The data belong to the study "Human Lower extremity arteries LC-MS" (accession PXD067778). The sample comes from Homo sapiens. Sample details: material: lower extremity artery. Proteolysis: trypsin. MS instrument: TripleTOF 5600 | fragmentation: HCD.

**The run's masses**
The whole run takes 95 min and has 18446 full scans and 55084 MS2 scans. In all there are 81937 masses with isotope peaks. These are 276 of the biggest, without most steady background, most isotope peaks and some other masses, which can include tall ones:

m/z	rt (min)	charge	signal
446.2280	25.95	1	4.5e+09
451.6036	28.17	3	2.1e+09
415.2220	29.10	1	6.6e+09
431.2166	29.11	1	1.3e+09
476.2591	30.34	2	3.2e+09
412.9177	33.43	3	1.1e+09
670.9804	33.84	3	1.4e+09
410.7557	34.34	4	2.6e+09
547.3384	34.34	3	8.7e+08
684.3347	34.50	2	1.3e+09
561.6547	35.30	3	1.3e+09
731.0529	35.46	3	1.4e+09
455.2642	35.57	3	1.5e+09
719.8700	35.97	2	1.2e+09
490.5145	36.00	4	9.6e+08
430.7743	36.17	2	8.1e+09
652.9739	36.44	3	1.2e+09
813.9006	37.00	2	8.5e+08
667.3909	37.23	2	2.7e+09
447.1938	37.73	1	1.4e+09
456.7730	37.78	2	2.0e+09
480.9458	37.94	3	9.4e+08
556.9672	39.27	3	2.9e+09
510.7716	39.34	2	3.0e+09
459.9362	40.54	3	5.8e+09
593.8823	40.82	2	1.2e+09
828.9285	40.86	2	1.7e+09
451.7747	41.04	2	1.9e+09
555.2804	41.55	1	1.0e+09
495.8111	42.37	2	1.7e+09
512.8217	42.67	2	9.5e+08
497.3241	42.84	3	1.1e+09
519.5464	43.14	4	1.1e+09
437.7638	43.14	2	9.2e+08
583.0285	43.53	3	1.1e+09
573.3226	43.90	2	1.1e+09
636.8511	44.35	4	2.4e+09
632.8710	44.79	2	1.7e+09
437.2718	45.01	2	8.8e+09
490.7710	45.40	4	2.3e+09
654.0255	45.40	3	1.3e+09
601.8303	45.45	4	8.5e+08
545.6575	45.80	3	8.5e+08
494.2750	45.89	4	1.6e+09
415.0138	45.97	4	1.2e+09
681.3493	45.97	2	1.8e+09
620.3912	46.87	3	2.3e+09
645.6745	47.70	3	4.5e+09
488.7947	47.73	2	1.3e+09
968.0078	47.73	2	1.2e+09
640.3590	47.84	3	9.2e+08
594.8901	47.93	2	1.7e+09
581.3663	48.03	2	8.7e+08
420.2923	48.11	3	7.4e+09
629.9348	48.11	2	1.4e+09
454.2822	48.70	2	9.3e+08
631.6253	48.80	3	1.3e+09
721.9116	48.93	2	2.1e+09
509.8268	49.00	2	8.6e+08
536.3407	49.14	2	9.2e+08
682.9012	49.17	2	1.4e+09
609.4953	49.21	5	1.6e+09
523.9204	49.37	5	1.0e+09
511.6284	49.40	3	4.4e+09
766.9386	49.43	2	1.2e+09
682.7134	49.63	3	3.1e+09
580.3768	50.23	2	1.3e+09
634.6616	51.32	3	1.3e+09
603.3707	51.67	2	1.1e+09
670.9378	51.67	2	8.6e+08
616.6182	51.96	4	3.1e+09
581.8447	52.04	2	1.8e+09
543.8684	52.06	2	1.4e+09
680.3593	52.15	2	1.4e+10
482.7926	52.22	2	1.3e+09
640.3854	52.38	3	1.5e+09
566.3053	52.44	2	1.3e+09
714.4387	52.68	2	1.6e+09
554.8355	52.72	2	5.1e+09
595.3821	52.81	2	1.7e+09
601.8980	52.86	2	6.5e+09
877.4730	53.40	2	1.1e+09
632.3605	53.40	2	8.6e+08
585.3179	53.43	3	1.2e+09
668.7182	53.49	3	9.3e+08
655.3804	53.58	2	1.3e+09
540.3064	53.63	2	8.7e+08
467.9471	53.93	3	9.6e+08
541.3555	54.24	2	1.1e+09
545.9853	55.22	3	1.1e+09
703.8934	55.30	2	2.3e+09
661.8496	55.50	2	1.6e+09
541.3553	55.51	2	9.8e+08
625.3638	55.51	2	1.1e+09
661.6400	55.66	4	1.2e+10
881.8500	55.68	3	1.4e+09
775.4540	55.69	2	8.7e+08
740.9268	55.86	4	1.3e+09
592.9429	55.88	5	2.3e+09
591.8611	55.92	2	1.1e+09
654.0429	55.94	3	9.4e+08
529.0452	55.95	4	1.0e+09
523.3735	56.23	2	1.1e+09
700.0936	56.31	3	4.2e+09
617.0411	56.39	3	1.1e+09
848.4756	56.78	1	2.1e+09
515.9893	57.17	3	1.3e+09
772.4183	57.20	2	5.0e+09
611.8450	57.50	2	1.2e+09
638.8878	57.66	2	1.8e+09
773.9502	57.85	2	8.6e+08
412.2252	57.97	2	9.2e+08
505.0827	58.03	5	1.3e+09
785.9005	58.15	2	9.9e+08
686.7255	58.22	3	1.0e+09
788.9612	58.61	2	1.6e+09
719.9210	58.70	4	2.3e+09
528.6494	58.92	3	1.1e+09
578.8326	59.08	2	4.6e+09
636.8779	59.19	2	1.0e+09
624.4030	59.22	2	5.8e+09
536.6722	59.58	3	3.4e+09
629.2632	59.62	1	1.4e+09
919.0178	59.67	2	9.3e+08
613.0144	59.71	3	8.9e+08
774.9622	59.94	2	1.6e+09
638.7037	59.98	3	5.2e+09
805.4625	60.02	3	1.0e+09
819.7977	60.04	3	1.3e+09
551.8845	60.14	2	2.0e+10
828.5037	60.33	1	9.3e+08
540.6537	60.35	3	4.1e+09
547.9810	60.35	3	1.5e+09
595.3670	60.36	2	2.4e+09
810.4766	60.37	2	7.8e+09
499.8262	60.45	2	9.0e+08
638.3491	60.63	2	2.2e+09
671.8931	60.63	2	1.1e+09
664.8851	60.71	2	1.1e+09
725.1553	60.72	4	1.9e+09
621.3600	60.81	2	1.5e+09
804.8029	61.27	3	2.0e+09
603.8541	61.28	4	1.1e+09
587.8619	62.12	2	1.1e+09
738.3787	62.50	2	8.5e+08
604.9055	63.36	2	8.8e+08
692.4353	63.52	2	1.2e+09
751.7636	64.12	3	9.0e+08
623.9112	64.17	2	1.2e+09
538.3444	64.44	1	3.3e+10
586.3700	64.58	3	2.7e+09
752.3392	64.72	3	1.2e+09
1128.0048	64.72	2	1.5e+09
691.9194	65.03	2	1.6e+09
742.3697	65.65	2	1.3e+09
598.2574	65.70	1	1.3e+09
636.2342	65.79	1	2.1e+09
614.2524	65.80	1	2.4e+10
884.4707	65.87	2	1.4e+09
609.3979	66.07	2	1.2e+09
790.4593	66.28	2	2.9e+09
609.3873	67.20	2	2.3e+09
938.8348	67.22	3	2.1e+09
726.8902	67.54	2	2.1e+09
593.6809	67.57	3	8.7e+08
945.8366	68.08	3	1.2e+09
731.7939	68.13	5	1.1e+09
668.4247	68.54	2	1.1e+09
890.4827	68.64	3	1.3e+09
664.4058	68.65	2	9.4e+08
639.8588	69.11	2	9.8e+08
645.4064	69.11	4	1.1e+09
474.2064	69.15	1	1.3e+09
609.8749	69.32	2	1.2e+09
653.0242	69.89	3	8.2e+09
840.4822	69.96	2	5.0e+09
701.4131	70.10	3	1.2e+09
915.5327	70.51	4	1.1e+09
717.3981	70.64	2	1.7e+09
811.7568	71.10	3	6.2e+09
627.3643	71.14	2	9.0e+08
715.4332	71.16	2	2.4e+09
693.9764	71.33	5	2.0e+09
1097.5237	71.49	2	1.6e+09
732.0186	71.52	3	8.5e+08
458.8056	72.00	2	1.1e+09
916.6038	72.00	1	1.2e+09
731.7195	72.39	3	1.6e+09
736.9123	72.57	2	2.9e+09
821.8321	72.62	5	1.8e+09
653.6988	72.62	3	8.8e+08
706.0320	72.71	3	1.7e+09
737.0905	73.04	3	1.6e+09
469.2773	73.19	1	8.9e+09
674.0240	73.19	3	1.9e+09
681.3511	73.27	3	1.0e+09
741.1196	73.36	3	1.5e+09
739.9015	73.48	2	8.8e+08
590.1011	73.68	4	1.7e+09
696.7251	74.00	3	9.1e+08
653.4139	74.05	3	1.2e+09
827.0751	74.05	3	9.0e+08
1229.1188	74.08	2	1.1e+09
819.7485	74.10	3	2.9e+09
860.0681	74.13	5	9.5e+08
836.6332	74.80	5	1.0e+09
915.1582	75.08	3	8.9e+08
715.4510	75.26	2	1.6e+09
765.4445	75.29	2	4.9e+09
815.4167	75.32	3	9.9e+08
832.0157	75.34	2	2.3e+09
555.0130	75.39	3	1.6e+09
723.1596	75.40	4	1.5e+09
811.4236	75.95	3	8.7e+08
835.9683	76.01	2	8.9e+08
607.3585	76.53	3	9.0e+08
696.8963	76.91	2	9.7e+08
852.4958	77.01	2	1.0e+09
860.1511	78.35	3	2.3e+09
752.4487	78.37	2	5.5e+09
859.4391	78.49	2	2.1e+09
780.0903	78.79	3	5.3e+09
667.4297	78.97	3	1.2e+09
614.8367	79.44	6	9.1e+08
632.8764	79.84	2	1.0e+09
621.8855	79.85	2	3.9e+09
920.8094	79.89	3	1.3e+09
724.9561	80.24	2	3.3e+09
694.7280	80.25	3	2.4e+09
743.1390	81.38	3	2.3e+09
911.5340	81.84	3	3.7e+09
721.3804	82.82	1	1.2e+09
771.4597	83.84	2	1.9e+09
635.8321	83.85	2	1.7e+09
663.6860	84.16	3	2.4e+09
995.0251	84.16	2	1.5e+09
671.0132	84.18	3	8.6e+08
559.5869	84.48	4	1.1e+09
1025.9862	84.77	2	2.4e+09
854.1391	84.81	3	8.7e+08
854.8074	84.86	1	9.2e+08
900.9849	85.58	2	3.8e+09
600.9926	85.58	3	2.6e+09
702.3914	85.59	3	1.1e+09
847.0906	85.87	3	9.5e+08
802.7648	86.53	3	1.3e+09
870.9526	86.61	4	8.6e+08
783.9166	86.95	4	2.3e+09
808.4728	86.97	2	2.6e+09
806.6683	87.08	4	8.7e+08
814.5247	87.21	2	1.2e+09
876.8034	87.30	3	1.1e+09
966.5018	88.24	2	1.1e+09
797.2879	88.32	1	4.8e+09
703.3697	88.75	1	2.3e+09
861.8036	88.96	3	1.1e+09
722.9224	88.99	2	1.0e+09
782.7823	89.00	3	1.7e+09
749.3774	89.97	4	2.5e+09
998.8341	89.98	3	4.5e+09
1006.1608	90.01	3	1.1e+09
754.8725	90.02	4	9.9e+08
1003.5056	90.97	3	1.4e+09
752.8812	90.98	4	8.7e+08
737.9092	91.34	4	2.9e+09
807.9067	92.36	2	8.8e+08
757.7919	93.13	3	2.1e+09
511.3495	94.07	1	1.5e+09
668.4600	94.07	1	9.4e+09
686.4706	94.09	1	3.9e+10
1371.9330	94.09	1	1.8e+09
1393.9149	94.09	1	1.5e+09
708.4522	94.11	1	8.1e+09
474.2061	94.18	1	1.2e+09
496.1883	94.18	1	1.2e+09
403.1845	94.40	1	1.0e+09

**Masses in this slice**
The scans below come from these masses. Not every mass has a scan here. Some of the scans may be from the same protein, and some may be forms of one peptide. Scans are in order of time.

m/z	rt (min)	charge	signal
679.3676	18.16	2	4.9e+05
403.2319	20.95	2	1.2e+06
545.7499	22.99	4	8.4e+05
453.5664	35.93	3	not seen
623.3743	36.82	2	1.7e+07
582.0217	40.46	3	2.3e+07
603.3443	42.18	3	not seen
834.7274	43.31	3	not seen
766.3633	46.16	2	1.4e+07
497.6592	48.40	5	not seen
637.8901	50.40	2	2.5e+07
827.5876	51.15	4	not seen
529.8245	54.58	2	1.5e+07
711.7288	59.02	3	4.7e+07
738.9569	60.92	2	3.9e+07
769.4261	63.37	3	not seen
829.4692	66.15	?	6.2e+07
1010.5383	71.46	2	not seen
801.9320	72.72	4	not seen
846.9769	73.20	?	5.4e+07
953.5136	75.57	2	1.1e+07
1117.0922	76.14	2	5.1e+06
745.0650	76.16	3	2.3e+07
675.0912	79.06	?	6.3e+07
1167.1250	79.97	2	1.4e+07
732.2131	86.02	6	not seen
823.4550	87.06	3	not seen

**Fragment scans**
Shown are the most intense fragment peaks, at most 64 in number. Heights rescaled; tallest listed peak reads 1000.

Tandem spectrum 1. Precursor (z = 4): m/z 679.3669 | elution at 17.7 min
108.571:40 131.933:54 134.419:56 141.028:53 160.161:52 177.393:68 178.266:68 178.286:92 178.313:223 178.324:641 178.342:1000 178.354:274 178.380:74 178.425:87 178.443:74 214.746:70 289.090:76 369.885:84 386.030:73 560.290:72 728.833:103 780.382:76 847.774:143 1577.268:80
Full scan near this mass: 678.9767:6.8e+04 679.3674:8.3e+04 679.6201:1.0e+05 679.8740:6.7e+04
Best candidate: unidentified

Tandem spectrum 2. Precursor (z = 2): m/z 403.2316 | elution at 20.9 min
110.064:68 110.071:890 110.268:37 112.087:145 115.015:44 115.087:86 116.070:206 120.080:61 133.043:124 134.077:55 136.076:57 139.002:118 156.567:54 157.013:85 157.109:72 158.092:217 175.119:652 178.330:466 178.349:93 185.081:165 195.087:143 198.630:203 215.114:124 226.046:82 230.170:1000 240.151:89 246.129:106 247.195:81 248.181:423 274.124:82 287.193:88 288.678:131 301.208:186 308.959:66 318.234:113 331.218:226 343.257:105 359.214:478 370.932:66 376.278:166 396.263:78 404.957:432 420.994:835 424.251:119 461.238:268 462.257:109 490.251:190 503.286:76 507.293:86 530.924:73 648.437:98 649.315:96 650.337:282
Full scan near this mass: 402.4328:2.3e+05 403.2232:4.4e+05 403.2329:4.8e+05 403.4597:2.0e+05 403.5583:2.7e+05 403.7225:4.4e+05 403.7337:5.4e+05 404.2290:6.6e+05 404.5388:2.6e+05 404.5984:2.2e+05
Best candidate: no reliable match

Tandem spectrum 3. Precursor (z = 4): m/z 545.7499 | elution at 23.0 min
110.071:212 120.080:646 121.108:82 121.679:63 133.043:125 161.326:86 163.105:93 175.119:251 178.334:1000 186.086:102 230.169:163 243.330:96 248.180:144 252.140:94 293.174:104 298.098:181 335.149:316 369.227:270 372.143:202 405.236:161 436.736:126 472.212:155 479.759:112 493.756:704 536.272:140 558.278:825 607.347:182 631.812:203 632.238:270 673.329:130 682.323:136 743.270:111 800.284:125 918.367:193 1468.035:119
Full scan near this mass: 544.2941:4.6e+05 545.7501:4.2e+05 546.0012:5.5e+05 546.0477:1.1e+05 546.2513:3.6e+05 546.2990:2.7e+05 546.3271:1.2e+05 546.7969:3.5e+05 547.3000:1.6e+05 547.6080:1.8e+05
Best candidate: [TMT6plex]-ARGPTC[Carbamidomethyl]NEFTGQC[Carbamidomethyl]HC[Carbamidomethyl]R [0.99]
Protein: Laminin subunit beta-2 (LAMB2, P55268)
Annotation: b8(2+) 558.278, b7(2+) 493.756, imm F 120.080, y2 335.149, y4 632.238, y1 175.119, imm H 110.071, b9(2+) 631.812, y5-17(2+) 372.143, y7 918.367, internal-C[Carbamidomethyl]H 298.098, tag ion 230.169, y3 472.212, b10-18(2+) 673.329, b6(2+) 436.736, imm C(cam) 133.043, y6-17 800.284, y5-17 743.270, internal-GQ 186.086

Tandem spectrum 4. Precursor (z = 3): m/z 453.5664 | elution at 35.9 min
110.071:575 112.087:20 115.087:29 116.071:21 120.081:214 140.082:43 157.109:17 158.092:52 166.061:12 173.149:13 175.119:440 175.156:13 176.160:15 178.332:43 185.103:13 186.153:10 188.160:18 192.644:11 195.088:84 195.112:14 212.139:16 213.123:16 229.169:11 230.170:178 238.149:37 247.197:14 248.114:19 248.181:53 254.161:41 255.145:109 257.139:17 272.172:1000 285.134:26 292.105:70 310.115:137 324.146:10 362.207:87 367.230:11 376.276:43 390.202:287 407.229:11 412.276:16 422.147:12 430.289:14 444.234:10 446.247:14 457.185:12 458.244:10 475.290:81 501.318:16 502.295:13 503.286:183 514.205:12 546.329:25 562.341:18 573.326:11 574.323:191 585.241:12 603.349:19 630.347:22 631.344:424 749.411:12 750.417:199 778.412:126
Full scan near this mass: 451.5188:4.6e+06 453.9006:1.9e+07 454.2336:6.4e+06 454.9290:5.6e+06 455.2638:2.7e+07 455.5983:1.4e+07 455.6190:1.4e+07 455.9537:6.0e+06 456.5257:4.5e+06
Best candidate: [TMT6plex]-C[Carbamidomethyl]IAGFHGDPR [0.99]
Protein: Laminin subunit beta-2 (LAMB2, P55268)
Annotation: y2 272.172, imm H 110.071, y1 175.119, b4 631.344, b1 390.202, imm F 120.081, a5 750.417, b3 574.323, b2 503.286, tag ion 230.170, internal-HGD 310.115, b5 778.412, y2-17 255.145, a1 362.207, internal-HG 195.088, a2 475.290, y1-17 158.092, y2-18 254.161, internal-FH 285.134, a3 546.329, imm R-17 112.087, a4 603.349, internal-FH-28 257.139, y1-18 157.109, internal-FHGD 457.185, b6(2+) 458.244

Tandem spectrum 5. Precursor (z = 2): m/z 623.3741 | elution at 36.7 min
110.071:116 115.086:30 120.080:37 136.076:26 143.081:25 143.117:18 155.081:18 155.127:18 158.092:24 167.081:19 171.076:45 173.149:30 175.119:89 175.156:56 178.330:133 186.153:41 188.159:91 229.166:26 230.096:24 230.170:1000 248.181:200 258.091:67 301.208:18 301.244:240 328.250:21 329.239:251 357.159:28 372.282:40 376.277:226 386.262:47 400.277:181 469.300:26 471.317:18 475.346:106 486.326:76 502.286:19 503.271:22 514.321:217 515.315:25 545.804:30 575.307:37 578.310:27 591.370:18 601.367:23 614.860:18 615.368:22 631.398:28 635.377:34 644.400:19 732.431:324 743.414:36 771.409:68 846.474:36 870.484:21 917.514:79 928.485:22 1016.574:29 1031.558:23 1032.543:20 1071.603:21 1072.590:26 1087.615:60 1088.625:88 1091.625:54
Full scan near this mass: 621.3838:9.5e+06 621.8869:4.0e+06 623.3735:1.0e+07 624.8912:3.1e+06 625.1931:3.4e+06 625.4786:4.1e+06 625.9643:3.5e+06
Best candidate: [TMT6plex]-VANPC[Carbamidomethyl]VK[TMT6plex] [0.99]
Protein: Antithrombin-III (SERPINC1, P01008)
Annotation: tag ion 230.170, y4 732.431, b1 329.239, a1 301.244, y1 376.277, b3 514.321, b2 400.277, y2 475.346, y6 917.514, a3 486.326, b5 771.409, a2 372.282, y5 846.474, a5 743.414, y3 635.377, internal-PC[Carbamidomethyl]V 357.159, precursor-17(2+) 614.860

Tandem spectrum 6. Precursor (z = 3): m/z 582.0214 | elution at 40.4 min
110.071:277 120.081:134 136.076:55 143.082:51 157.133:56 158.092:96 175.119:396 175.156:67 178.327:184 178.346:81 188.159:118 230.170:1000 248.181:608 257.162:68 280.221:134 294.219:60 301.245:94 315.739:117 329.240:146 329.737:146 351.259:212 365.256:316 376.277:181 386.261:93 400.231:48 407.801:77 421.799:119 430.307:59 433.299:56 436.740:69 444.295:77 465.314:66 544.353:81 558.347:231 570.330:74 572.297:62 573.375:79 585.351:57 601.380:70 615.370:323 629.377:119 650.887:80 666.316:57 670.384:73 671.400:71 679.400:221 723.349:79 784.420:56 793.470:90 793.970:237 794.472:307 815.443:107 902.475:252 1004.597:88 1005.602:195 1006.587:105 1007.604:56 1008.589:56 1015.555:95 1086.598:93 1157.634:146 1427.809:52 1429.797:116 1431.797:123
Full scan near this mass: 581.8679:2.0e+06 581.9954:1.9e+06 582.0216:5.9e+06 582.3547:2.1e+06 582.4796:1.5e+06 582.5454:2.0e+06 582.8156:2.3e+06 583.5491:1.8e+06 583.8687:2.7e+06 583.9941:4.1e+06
Best candidate: [TMT6plex]-K[TMT6plex]AAISGENAGLVR [0.99]
Protein: Inter-alpha-trypsin inhibitor heavy chain H1 (ITIH1, P19827)
Annotation: tag ion 230.170, y1 175.119, b8(2+) 615.370, b3(2+) 365.256, y9 902.475, b7(2+) 558.347, b10(2+) 679.400, b2(2+) 329.737, y12 1157.634, y6 629.377, b4(2+) 421.799, y8 815.443, y1-17 158.092, y10 1015.555, y11 1086.598, b9(2+) 650.887, y4 444.295, y2-17 257.162, b5(2+) 465.314, b1(2+) 294.219

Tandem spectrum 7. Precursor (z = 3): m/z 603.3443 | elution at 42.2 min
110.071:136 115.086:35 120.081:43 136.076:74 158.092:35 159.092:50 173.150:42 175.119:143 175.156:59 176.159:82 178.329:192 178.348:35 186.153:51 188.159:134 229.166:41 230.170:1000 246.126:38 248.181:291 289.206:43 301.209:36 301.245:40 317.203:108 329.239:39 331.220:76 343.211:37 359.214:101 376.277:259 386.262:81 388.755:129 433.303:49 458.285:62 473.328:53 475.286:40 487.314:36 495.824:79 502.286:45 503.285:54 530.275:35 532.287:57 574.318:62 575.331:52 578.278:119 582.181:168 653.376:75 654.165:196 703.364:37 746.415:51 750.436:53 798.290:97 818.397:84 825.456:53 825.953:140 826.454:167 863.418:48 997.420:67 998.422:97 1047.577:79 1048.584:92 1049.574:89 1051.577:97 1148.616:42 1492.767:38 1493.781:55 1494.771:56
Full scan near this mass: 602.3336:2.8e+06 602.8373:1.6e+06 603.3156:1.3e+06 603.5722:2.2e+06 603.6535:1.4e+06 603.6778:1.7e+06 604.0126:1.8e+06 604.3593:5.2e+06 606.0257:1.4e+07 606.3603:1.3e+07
Best candidate: [TMT6plex]-SWAEDEK[TMT6plex]QK[TMT6plex] [0.99]
Protein: Laminin subunit beta-2 (LAMB2, P55268)
Annotation: tag ion 230.170, y1 376.277, b1 317.203, b5 818.397, y4(2+) 495.824, y7(2+) 653.376, b3 574.318, b2 503.285, y8(2+) 746.415, imm W 159.092, a1 289.206, a2 475.286, b4 703.364, y2-17 487.314

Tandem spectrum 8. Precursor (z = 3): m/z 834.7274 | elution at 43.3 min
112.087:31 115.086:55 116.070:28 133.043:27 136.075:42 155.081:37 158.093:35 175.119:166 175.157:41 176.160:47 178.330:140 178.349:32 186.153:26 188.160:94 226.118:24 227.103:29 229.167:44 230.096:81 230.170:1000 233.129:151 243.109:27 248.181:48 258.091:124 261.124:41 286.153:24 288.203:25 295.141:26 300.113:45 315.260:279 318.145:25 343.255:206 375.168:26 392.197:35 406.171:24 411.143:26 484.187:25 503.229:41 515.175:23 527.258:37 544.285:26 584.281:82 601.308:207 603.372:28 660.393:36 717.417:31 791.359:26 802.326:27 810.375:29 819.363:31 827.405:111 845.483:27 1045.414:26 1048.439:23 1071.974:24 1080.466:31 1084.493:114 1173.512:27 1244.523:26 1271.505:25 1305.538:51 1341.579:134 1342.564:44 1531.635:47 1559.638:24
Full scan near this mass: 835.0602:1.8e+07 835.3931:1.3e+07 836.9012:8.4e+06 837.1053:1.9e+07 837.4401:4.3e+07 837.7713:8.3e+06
Best candidate: [TMT6plex]-LPYGGQC[Carbamidomethyl]RPC[Carbamidomethyl]PC[Carbamidomethyl]PEGPGSQR [0.99]
Protein: Laminin subunit beta-2 (LAMB2, P55268)
Annotation: tag ion 230.170, a1 315.260, y6 601.308, b1 343.255, y1 175.119, y12 1341.579, y10 1084.493, y8 827.405, y6-17 584.281, imm Y 136.075, internal-PYGGQ 503.229, y5-17 527.258, b4 660.393, y1-17 158.093, b5 717.417, imm R-17 112.087, y19(2+) 1080.466, y8-17 810.375, b3 603.372, b6 845.483, imm C(cam) 133.043, internal-GGQ 243.109, internal-PYGG 375.168, y11 1244.523, y5 544.285, internal-PC[Carbamidomethyl]PE 484.187, internal-PYG 318.145, internal-YGGQ 406.171, y2-17 286.153, internal-PC[Carbamidomethyl]PC[Carbamidomethyl] 515.175

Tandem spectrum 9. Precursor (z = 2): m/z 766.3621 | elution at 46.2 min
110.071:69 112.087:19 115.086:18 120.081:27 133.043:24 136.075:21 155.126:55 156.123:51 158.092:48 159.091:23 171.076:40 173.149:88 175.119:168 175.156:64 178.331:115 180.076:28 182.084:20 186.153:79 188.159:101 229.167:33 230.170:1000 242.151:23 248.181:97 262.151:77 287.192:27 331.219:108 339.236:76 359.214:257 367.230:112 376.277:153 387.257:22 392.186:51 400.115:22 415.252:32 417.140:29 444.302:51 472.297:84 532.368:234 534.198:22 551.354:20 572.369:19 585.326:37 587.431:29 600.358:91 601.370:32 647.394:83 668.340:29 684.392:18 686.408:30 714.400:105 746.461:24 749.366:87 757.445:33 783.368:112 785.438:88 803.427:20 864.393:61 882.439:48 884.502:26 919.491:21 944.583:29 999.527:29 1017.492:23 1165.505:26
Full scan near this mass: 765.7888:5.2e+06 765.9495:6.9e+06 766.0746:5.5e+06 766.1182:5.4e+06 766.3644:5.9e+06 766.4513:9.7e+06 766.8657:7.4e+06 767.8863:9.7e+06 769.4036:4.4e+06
Best candidate: [TMT6plex]-HWDDVVC[Carbamidomethyl]ESR [0.99]
Protein: Laminin subunit beta-2 (LAMB2, P55268)
Annotation: tag ion 230.170, y1 175.119, b4 783.368, b1 367.230, y6 749.366, y2 262.151, a1 339.236, imm H 110.071, y7 864.393, b5 882.439, y1-17 158.092, internal-WDD 417.140, b3 668.340, y9 1165.505, imm C(cam) 133.043, imm W 159.091, y4-17 534.198, imm R-17 112.087

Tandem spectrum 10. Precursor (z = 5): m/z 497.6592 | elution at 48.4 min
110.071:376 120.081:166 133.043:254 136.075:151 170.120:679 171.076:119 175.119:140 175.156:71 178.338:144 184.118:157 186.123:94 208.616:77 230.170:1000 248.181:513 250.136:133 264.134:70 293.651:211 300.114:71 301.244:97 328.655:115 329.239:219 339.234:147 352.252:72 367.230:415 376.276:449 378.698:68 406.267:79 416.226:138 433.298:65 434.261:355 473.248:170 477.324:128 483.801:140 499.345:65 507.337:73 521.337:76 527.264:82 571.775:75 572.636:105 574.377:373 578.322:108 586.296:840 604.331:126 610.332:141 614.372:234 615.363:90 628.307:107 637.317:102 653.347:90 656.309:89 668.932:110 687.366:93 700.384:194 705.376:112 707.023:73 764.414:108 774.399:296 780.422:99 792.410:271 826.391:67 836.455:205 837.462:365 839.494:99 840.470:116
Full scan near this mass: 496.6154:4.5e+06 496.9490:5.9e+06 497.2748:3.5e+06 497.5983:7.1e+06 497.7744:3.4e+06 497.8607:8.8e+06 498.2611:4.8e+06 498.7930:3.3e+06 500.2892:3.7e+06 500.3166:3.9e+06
Best candidate: [TMT6plex]-HC[Carbamidomethyl]ELC[Carbamidomethyl]RPFFYRDPTK[TMT6plex] [0.99]
Protein: Laminin subunit beta-2 (LAMB2, P55268)
Annotation: tag ion 230.170, y1 376.276, b1 367.230, imm H 110.071, y3 574.377, imm C(cam) 133.043, y9(2+) 700.384, imm F 120.081, b1(2+) 184.118, imm Y 136.075, a1 339.234, y12(3+) 610.332, y2 477.324, b3(2+) 328.655, y7(2+) 578.322, a3 628.307, y11(3+) 572.636, y13(3+) 653.347, b3 656.309, b2 527.264, b2(2+) 264.134, internal-PFFYRD 826.391

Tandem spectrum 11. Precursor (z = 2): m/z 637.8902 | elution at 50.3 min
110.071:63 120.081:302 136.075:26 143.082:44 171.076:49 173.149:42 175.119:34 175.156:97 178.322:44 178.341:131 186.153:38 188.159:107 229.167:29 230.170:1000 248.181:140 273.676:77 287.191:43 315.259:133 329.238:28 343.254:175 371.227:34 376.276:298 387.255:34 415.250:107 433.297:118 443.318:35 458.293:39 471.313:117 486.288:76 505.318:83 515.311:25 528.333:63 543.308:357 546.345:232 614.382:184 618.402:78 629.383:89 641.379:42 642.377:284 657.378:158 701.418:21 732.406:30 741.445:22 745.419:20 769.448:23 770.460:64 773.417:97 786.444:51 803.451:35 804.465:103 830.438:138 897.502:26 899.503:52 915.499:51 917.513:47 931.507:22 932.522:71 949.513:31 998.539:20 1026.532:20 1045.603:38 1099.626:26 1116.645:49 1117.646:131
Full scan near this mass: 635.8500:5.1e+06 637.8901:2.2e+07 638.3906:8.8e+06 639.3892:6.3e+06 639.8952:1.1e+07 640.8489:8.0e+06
Best candidate: [TMT6plex]-LQGELEK[TMT6plex] [0.95]
Protein: Sarcolemmal membrane-associated protein (SLMAP, Q14BN4) (or a close relative)
Annotation: tag ion 230.170, y1 376.276, b1 343.254, b4 657.378, a1 315.259, b2 471.313, y5 804.465, a4 629.383, y2 505.318, y3 618.402, y6 932.522, b5 770.460, b3 528.333, b6 899.503, y6-17 915.499, a2 443.318

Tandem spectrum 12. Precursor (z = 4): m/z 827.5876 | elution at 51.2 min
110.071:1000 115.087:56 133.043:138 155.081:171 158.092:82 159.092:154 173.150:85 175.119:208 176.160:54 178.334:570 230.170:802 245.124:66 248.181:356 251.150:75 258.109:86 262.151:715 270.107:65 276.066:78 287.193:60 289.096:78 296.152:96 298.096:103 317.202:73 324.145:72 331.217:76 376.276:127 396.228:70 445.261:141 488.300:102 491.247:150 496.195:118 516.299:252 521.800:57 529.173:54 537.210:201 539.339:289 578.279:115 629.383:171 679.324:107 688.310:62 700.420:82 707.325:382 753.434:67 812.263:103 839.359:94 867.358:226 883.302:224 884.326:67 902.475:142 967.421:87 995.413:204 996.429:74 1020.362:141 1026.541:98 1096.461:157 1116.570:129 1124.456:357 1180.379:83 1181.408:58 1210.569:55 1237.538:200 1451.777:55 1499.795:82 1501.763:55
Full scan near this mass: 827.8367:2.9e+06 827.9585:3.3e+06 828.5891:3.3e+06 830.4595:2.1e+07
Best candidate: [TMT6plex]-TC[Carbamidomethyl]SEC[Carbamidomethyl]QELHWGDPGLQC[Carbamidomethyl]HAC[Carbamidomethyl]DC[Carbamidomethyl]DSR [0.99]
Protein: Laminin subunit beta-2 (LAMB2, P55268)
Annotation: imm H 110.071, tag ion 230.170, y2 262.151, b4 707.325, b7 1124.456, b5 867.358, y7 883.302, y1 175.119, b6 995.413, y4 537.210, b8 1237.538, internal-PG 155.081, a7 1096.461, imm W 159.092, b2 491.247, y8 1020.362, imm C(cam) 133.043, internal-HWGD 496.195, b3 578.279, a4 679.324, internal-C[Carbamidomethyl]H 298.096, y6 812.263, internal-HW-28 296.152, a5 839.359, a6 967.421, internal-QE 258.109, y1-17 158.092, internal-C[Carbamidomethyl]D 276.066, internal-C[Carbamidomethyl]Q 289.096, b1 331.217, internal-LH 251.150, internal-HW 324.145, y2-17 245.124, internal-GDP 270.107

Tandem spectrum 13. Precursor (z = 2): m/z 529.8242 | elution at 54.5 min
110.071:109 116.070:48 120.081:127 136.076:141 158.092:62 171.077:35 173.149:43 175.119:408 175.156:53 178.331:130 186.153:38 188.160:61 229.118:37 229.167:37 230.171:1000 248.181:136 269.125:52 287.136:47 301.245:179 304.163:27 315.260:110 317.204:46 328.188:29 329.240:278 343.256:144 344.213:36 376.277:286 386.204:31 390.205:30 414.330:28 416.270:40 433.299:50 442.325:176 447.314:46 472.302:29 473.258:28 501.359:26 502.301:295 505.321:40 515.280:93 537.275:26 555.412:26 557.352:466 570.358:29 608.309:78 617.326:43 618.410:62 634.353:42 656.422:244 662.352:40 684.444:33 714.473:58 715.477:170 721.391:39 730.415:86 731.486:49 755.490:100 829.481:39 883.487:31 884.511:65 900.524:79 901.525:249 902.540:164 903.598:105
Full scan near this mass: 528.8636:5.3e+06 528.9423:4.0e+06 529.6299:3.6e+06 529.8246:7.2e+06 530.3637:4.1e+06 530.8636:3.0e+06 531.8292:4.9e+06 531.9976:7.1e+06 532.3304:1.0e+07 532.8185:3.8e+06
Best candidate: [TMT6plex]-VLDVVER [0.99]
Protein: Laminin subunit beta-2 (LAMB2, P55268) (or a close relative)
Annotation: tag ion 230.171, b3 557.352, y1 175.119, y4 502.301, b1 329.240, b4 656.422, a1 301.245, b2 442.325, b5 755.490, y6 730.415, y1-17 158.092, y2-17 287.136, y5 617.326, y3-17 386.204, internal-LDV 328.188, a2 414.330, y2 304.163

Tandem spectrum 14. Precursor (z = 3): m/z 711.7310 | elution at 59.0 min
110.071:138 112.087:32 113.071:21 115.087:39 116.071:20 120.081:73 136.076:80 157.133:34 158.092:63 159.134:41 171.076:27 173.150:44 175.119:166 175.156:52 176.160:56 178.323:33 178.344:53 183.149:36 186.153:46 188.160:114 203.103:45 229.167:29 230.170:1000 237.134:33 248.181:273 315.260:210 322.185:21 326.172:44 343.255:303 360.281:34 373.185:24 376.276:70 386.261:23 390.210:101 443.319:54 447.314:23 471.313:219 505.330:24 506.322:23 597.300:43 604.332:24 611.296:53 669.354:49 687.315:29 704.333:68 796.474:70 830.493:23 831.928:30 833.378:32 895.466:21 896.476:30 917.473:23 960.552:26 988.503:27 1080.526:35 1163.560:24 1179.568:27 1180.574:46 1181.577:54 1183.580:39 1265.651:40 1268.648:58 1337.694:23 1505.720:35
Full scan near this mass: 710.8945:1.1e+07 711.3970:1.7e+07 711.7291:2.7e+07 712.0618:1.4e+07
Best candidate: [TMT6plex]-LQPLDFK[TMT6plex]ENAEQSR [0.99]
Protein: Antithrombin-III (SERPINC1, P01008)
Annotation: tag ion 230.170, b1 343.255, b2 471.313, a1 315.260, y1 175.119, y3 390.210, imm F 120.081, b5 796.474, y6 704.333, y1-17 158.092, a2 443.319, y9(2+) 669.354, internal-PLD 326.172, imm R-17 112.087, y7 833.378, y12(2+) 831.928, y3-17 373.185, internal-PLDFK[TMT6plex] 830.493, y9 1337.694

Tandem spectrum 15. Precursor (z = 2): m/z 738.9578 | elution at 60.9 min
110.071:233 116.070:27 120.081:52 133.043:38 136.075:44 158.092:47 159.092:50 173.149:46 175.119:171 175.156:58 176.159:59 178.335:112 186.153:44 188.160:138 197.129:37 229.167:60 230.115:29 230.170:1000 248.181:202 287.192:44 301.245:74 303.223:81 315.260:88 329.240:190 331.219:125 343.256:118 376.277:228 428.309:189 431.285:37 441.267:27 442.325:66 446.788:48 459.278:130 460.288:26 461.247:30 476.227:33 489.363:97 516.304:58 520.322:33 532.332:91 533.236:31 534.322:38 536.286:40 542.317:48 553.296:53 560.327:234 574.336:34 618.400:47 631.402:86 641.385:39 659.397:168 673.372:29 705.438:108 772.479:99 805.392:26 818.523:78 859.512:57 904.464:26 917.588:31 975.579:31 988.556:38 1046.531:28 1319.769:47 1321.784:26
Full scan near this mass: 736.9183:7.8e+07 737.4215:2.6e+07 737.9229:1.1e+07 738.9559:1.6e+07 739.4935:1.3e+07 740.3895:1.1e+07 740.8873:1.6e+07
Best candidate: [TMT6plex]-TQTVLSELK[TMT6plex] [0.99]
Protein: Sarcolemmal membrane-associated protein (SLMAP, Q14BN4)
Annotation: tag ion 230.170, b3 560.327, y1 376.277, b4 659.397, b2 459.278, b1 331.219, y4 705.438, b5 772.479, y2 489.363, a3 532.332, a4 631.402, a1 303.223, y5 818.523, b6 859.512, b3-18 542.317, y3 618.400, b4-18 641.385, b7 988.556, a2 431.285, y6 917.588, b2-18 441.267

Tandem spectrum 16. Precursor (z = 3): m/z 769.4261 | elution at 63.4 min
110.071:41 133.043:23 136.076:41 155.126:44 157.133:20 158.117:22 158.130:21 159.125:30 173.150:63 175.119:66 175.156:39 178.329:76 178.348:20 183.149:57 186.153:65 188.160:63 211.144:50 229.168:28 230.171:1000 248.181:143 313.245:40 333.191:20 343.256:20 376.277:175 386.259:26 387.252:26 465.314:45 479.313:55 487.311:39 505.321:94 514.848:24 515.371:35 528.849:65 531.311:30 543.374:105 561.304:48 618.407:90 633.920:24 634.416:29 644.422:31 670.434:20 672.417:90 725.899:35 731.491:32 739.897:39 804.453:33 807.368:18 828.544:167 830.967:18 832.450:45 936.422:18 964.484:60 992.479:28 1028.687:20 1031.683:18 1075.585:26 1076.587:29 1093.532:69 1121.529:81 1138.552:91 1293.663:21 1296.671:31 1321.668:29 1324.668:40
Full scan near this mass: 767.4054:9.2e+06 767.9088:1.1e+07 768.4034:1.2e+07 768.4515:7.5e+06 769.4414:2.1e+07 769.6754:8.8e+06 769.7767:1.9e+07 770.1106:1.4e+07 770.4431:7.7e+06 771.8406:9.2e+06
Best candidate: unassigned

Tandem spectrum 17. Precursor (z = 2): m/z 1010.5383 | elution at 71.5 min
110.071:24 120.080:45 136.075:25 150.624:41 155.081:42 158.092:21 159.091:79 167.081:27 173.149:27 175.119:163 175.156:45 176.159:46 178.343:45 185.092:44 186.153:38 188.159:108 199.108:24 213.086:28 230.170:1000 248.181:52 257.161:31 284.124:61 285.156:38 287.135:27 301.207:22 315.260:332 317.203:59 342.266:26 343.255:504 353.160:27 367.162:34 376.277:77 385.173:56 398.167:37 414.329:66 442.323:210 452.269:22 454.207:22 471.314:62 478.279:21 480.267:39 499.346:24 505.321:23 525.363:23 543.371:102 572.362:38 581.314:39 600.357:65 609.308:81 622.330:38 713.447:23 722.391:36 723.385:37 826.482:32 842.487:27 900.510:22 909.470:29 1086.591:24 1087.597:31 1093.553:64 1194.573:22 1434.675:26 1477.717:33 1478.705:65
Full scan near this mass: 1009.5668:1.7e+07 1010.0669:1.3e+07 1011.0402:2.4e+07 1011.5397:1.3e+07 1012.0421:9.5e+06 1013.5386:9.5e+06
Best candidate: [TMT6plex]-LVTPGETPSWTGSGFVR [0.99]
Protein: Laminin subunit beta-2 (LAMB2, P55268)
Annotation: tag ion 230.170, b1 343.255, a1 315.260, b2 442.323, y1 175.119, b3 543.371, imm W 159.091, a2 414.329, y10 1093.553, internal-PGE 284.124, internal-TPGE 385.173, imm F 120.080, internal-PS 185.092, internal-PG 155.081, y6 622.330, y7 723.385, y14 1477.717, b6 826.482, y2-17 257.161, y8 909.470, internal-PS-18 167.081, internal-TP 199.108, b3-18 525.363, y11 1194.573, y1-17 158.092, y4 478.279

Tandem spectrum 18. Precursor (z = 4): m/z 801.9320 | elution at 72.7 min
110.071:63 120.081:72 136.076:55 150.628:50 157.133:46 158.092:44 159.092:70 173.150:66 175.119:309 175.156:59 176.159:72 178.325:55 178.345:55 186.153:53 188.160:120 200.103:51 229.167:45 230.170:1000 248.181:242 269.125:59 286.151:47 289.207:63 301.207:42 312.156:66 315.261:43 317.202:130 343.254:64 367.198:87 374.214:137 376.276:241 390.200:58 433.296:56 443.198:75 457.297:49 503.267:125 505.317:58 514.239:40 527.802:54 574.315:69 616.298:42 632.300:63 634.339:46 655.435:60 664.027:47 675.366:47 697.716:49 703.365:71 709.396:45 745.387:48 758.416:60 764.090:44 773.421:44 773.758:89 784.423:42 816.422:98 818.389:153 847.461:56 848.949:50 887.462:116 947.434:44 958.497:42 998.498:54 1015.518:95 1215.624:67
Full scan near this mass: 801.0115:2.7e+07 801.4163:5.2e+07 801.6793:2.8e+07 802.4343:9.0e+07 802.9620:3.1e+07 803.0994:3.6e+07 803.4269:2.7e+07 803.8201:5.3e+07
Against scan 7, this peptide measures about 1396.69 Da heavier. Recurring here: scan 7's b1, b3, b4 and b5.
Best candidate: [TMT6plex]-SWAEDEK[TMT6plex]QK[TMT6plex]AETVQAALEEAQR [0.99]
Protein: Laminin subunit beta-2 (LAMB2, P55268)
Annotation: tag ion 230.170, y1 175.119, b5 818.389, y3 374.214, b1 317.202, y8 887.462, y7 816.422, y9 1015.518, b14(3+) M+1 773.758, b4 703.365, imm W 159.092, b3 574.315, y11 1215.624, y5 632.300, a1 289.207, y9-17 998.498, b12(3+) 697.716, y6 745.387, a4 675.366, y2-17 286.151, b11(3+) 664.027, y15(3+) 634.339, y1-17 158.092, b14(3+) 773.421, b6 947.434

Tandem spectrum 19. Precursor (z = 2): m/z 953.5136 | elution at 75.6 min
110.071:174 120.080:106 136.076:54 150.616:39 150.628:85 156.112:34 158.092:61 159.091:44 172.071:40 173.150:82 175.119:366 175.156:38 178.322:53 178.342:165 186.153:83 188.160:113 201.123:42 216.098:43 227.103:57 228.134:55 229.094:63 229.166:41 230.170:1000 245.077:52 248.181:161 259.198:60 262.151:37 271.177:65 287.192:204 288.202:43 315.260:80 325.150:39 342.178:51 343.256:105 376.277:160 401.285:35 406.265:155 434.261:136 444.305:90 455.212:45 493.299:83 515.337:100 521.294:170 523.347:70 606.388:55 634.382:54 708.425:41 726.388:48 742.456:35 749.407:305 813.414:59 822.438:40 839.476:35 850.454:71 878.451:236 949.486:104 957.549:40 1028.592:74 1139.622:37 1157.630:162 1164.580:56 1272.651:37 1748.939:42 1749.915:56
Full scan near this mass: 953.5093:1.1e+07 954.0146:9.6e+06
Best candidate: [TMT6plex]-GFSLDEATNLNGGLLR [0.99]
Protein: Inter-alpha-trypsin inhibitor heavy chain H1 (ITIH1, P19827)
Annotation: tag ion 230.170, y1 175.119, b5 749.407, b6 878.451, b1 287.192, b3 521.294, y11 1157.630, a2 406.265, b2 434.261, imm F 120.080, b7 949.486, y5 515.337, a3 493.299, y10 1028.592, a6 850.454, y2-17 271.177, internal-NGG 229.094, y1-17 158.092, a1 259.198, b9 1164.580, internal-NL 228.134, b4 634.382, internal-DE 245.077, internal-NLN 342.178, internal-TN 216.098, y2 288.202, internal-SL 201.123, internal-NG 172.071, y9 957.549, y12 1272.651, y11-18 1139.622, y7 742.456, y8-17 839.476, y3 401.285

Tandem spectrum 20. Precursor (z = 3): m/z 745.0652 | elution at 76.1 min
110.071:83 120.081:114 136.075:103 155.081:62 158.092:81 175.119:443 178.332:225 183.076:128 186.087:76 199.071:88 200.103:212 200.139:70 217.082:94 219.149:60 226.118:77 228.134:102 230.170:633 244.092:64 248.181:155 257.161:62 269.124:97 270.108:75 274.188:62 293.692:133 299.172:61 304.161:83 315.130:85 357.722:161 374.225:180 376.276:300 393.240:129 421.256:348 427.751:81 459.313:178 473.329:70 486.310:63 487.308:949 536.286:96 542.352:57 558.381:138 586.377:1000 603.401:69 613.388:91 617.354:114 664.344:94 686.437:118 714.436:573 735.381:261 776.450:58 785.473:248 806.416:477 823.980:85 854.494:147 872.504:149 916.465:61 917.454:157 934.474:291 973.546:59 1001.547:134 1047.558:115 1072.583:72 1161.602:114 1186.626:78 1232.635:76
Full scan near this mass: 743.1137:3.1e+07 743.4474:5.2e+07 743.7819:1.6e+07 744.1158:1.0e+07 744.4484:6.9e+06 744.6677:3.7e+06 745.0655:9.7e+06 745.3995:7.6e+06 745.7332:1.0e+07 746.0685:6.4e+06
Best candidate: [TMT6plex]-GSLVQASEANLQAAQDFVR [0.99]
Protein: Inter-alpha-trypsin inhibitor heavy chain H1 (ITIH1, P19827)
Annotation: b4 586.377, b3 487.308, tag ion 230.170, b5 714.436, y7 806.416, y1 175.119, y3 421.256, y8 934.474, y6 735.381, b6 785.473, internal-QA 200.103, b2 374.225, a3 459.313, y8-17 917.454, b7 872.504, b7-18 854.494, a4 558.381, b8 1001.547, a5 686.437, y9 1047.558, imm F 120.081, y10 1161.602, internal-VQ 228.134, y4 536.286, internal-SE 217.082, y5 664.344, internal-SE-18 199.071, internal-EAN 315.130, y1-17 158.092, b10 1186.626, y11 1232.635, internal-AN 186.087, b9 1072.583, internal-VQ-28 200.139, internal-QD 244.092, y2-17 257.161, y2 274.188, y8-18 916.465, internal-VQA 299.172, a8 973.546

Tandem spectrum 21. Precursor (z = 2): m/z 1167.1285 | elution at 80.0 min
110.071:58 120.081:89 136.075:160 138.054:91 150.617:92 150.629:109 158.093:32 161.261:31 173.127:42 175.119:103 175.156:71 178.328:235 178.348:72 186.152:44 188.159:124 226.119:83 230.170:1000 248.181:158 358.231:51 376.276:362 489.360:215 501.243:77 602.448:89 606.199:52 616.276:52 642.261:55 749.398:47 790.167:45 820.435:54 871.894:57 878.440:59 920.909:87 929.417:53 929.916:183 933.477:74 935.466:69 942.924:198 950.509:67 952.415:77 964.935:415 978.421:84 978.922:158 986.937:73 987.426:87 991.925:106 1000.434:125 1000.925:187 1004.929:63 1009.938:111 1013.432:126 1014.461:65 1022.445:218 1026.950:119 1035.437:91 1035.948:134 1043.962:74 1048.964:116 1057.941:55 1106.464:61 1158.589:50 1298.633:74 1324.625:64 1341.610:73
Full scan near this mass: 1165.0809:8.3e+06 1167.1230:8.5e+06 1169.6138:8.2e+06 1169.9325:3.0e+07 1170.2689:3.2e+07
Best candidate: none found

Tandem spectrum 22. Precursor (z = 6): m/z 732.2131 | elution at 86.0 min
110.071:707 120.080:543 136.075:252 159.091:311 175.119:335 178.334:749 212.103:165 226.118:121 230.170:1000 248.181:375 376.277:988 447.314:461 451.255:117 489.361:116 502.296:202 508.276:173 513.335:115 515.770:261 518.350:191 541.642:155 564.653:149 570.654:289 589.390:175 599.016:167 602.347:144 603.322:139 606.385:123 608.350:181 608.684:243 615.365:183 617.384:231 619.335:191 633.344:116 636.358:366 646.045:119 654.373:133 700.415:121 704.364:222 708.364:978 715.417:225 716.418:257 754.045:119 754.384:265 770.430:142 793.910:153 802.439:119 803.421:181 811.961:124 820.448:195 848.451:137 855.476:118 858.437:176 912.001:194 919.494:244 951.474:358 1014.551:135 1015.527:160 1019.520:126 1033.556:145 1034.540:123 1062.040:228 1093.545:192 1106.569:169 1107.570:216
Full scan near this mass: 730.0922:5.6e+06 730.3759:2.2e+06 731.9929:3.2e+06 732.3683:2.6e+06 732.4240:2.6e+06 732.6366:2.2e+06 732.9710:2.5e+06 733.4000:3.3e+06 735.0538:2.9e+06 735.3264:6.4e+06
Best candidate: [TMT6plex]-RC[Carbamidomethyl]EQVQPGYFRPFLDHLIWEAEDTRGQVLDVVER via the M+1 peak [0.90]
Protein: Laminin subunit beta-2 (LAMB2, P55268)
Annotation: tag ion 230.170, b15(3+) 708.364, imm H 110.071, imm F 120.080, y11(2+) 636.358, y16(2+) 951.474, y1 175.119, imm W 159.091, b16(3+) M+1 754.384, b6(2+) 515.770, imm Y 136.075, b15(2+) 1062.040, y4 502.296, y15(2+) 858.437, y14(2+) 793.910, y9 1014.551, b16(3+) 754.045

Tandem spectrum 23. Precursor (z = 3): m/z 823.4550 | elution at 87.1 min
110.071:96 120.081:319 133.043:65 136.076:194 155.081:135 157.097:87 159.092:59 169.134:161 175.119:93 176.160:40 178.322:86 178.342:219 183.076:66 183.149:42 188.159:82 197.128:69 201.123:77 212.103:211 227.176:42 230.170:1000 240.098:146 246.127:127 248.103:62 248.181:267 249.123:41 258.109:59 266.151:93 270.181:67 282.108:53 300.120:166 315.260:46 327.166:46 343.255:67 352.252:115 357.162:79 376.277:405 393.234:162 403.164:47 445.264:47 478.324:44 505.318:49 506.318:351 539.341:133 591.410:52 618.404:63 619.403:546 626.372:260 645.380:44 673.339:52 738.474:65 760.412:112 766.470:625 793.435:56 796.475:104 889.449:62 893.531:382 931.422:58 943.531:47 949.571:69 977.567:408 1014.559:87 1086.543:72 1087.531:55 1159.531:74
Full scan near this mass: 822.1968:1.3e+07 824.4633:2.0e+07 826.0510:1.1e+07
Best candidate: [TMT6plex]-YLIFPNPVC[Carbamidomethyl]LEPGISYK[TMT6plex] [0.90]
Protein: Laminin subunit beta-2 (LAMB2, P55268)
Annotation: tag ion 230.170, b4 766.470, b3 619.403, b6 977.567, y1 376.277, y6 893.531, b2 506.318, imm F 120.081, y3 626.372, internal-PN 212.103, imm Y 136.076, b1 393.234, internal-PV-28 169.134, internal-PG 155.081, y2 539.341, y5 796.475, internal-PVC[Carbamidomethyl] 357.162, internal-IS 201.123, a6 949.571, internal-PV 197.128, imm C(cam) 133.043, a4 738.474, a3 591.410, internal-C[Carbamidomethyl]LE 403.164, a2 478.324, internal-LI 227.176

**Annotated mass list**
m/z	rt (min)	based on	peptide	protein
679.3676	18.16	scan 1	unassigned	-
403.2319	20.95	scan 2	unassigned	-
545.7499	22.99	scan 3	[TMT6plex]-ARGPTC[Carbamidomethyl]NEFTGQC[Carbamidomethyl]HC[Carbamidomethyl]R	LAMB2
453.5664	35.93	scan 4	[TMT6plex]-C[Carbamidomethyl]IAGFHGDPR	LAMB2
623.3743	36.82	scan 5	[TMT6plex]-VANPC[Carbamidomethyl]VK[TMT6plex]	SERPINC1
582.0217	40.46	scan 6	[TMT6plex]-K[TMT6plex]AAISGENAGLVR	ITIH1
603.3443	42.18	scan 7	[TMT6plex]-SWAEDEK[TMT6plex]QK[TMT6plex]	LAMB2
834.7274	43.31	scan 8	[TMT6plex]-LPYGGQC[Carbamidomethyl]RPC[Carbamidomethyl]PC[Carbamidomethyl]PEGPGSQR	LAMB2
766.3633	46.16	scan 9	[TMT6plex]-HWDDVVC[Carbamidomethyl]ESR	LAMB2
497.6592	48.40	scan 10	[TMT6plex]-HC[Carbamidomethyl]ELC[Carbamidomethyl]RPFFYRDPTK[TMT6plex]	LAMB2
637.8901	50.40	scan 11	[TMT6plex]-LQGELEK[TMT6plex]	SLMAP (or a close relative)
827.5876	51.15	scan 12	[TMT6plex]-TC[Carbamidomethyl]SEC[Carbamidomethyl]QELHWGDPGLQC[Carbamidomethyl]HAC[Carbamidomethyl]DC[Carbamidomethyl]DSR	LAMB2
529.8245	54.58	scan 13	[TMT6plex]-VLDVVER	LAMB2 (or a close relative)
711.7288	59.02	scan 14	[TMT6plex]-LQPLDFK[TMT6plex]ENAEQSR	SERPINC1
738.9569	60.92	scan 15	[TMT6plex]-TQTVLSELK[TMT6plex]	SLMAP
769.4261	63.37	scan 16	unassigned	-
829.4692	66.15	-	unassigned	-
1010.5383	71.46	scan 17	[TMT6plex]-LVTPGETPSWTGSGFVR	LAMB2
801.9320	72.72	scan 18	[TMT6plex]-SWAEDEK[TMT6plex]QK[TMT6plex]AETVQAALEEAQR	LAMB2
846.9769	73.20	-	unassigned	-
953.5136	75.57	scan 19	[TMT6plex]-GFSLDEATNLNGGLLR	ITIH1
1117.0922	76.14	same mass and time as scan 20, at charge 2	[TMT6plex]-GSLVQASEANLQAAQDFVR	ITIH1
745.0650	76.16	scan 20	[TMT6plex]-GSLVQASEANLQAAQDFVR	ITIH1
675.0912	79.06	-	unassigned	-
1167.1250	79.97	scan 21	unassigned	-
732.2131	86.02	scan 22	[TMT6plex]-RC[Carbamidomethyl]EQVQPGYFRPFLDHLIWEAEDTRGQVLDVVER via the M+1 peak	LAMB2
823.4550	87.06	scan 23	[TMT6plex]-YLIFPNPVC[Carbamidomethyl]LEPGISYK[TMT6plex]	LAMB2

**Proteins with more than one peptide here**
- Scans 3, 4, 7, 8, 9, 10, 12, 13, 17, 18, 22 and 23: 12 peptides of Laminin subunit beta-2 (LAMB2, P55268). These scans cover residues 196-205, 385-399, 551-601, 674-690, 908-937, 1102-1117, 1124-1148 and 1595-1616 of its 1798 residues. 1 of the peptides could also come from a close relative.
- Scans 5 and 14: 2 peptides of Antithrombin-III (SERPINC1, P01008). These scans cover residues 202-215 and 458-464 of its 464 residues.
- Scans 6, 19 and 20: 3 peptides of Inter-alpha-trypsin inhibitor heavy chain H1 (ITIH1, P19827). These scans cover residues 125-137 and 342-376 of its 911 residues.
- Scans 11 and 15: 2 peptides of Sarcolemmal membrane-associated protein (SLMAP, Q14BN4). These scans cover residues 655-661 and 757-765 of its 828 residues. 1 of the peptides could also come from a close relative.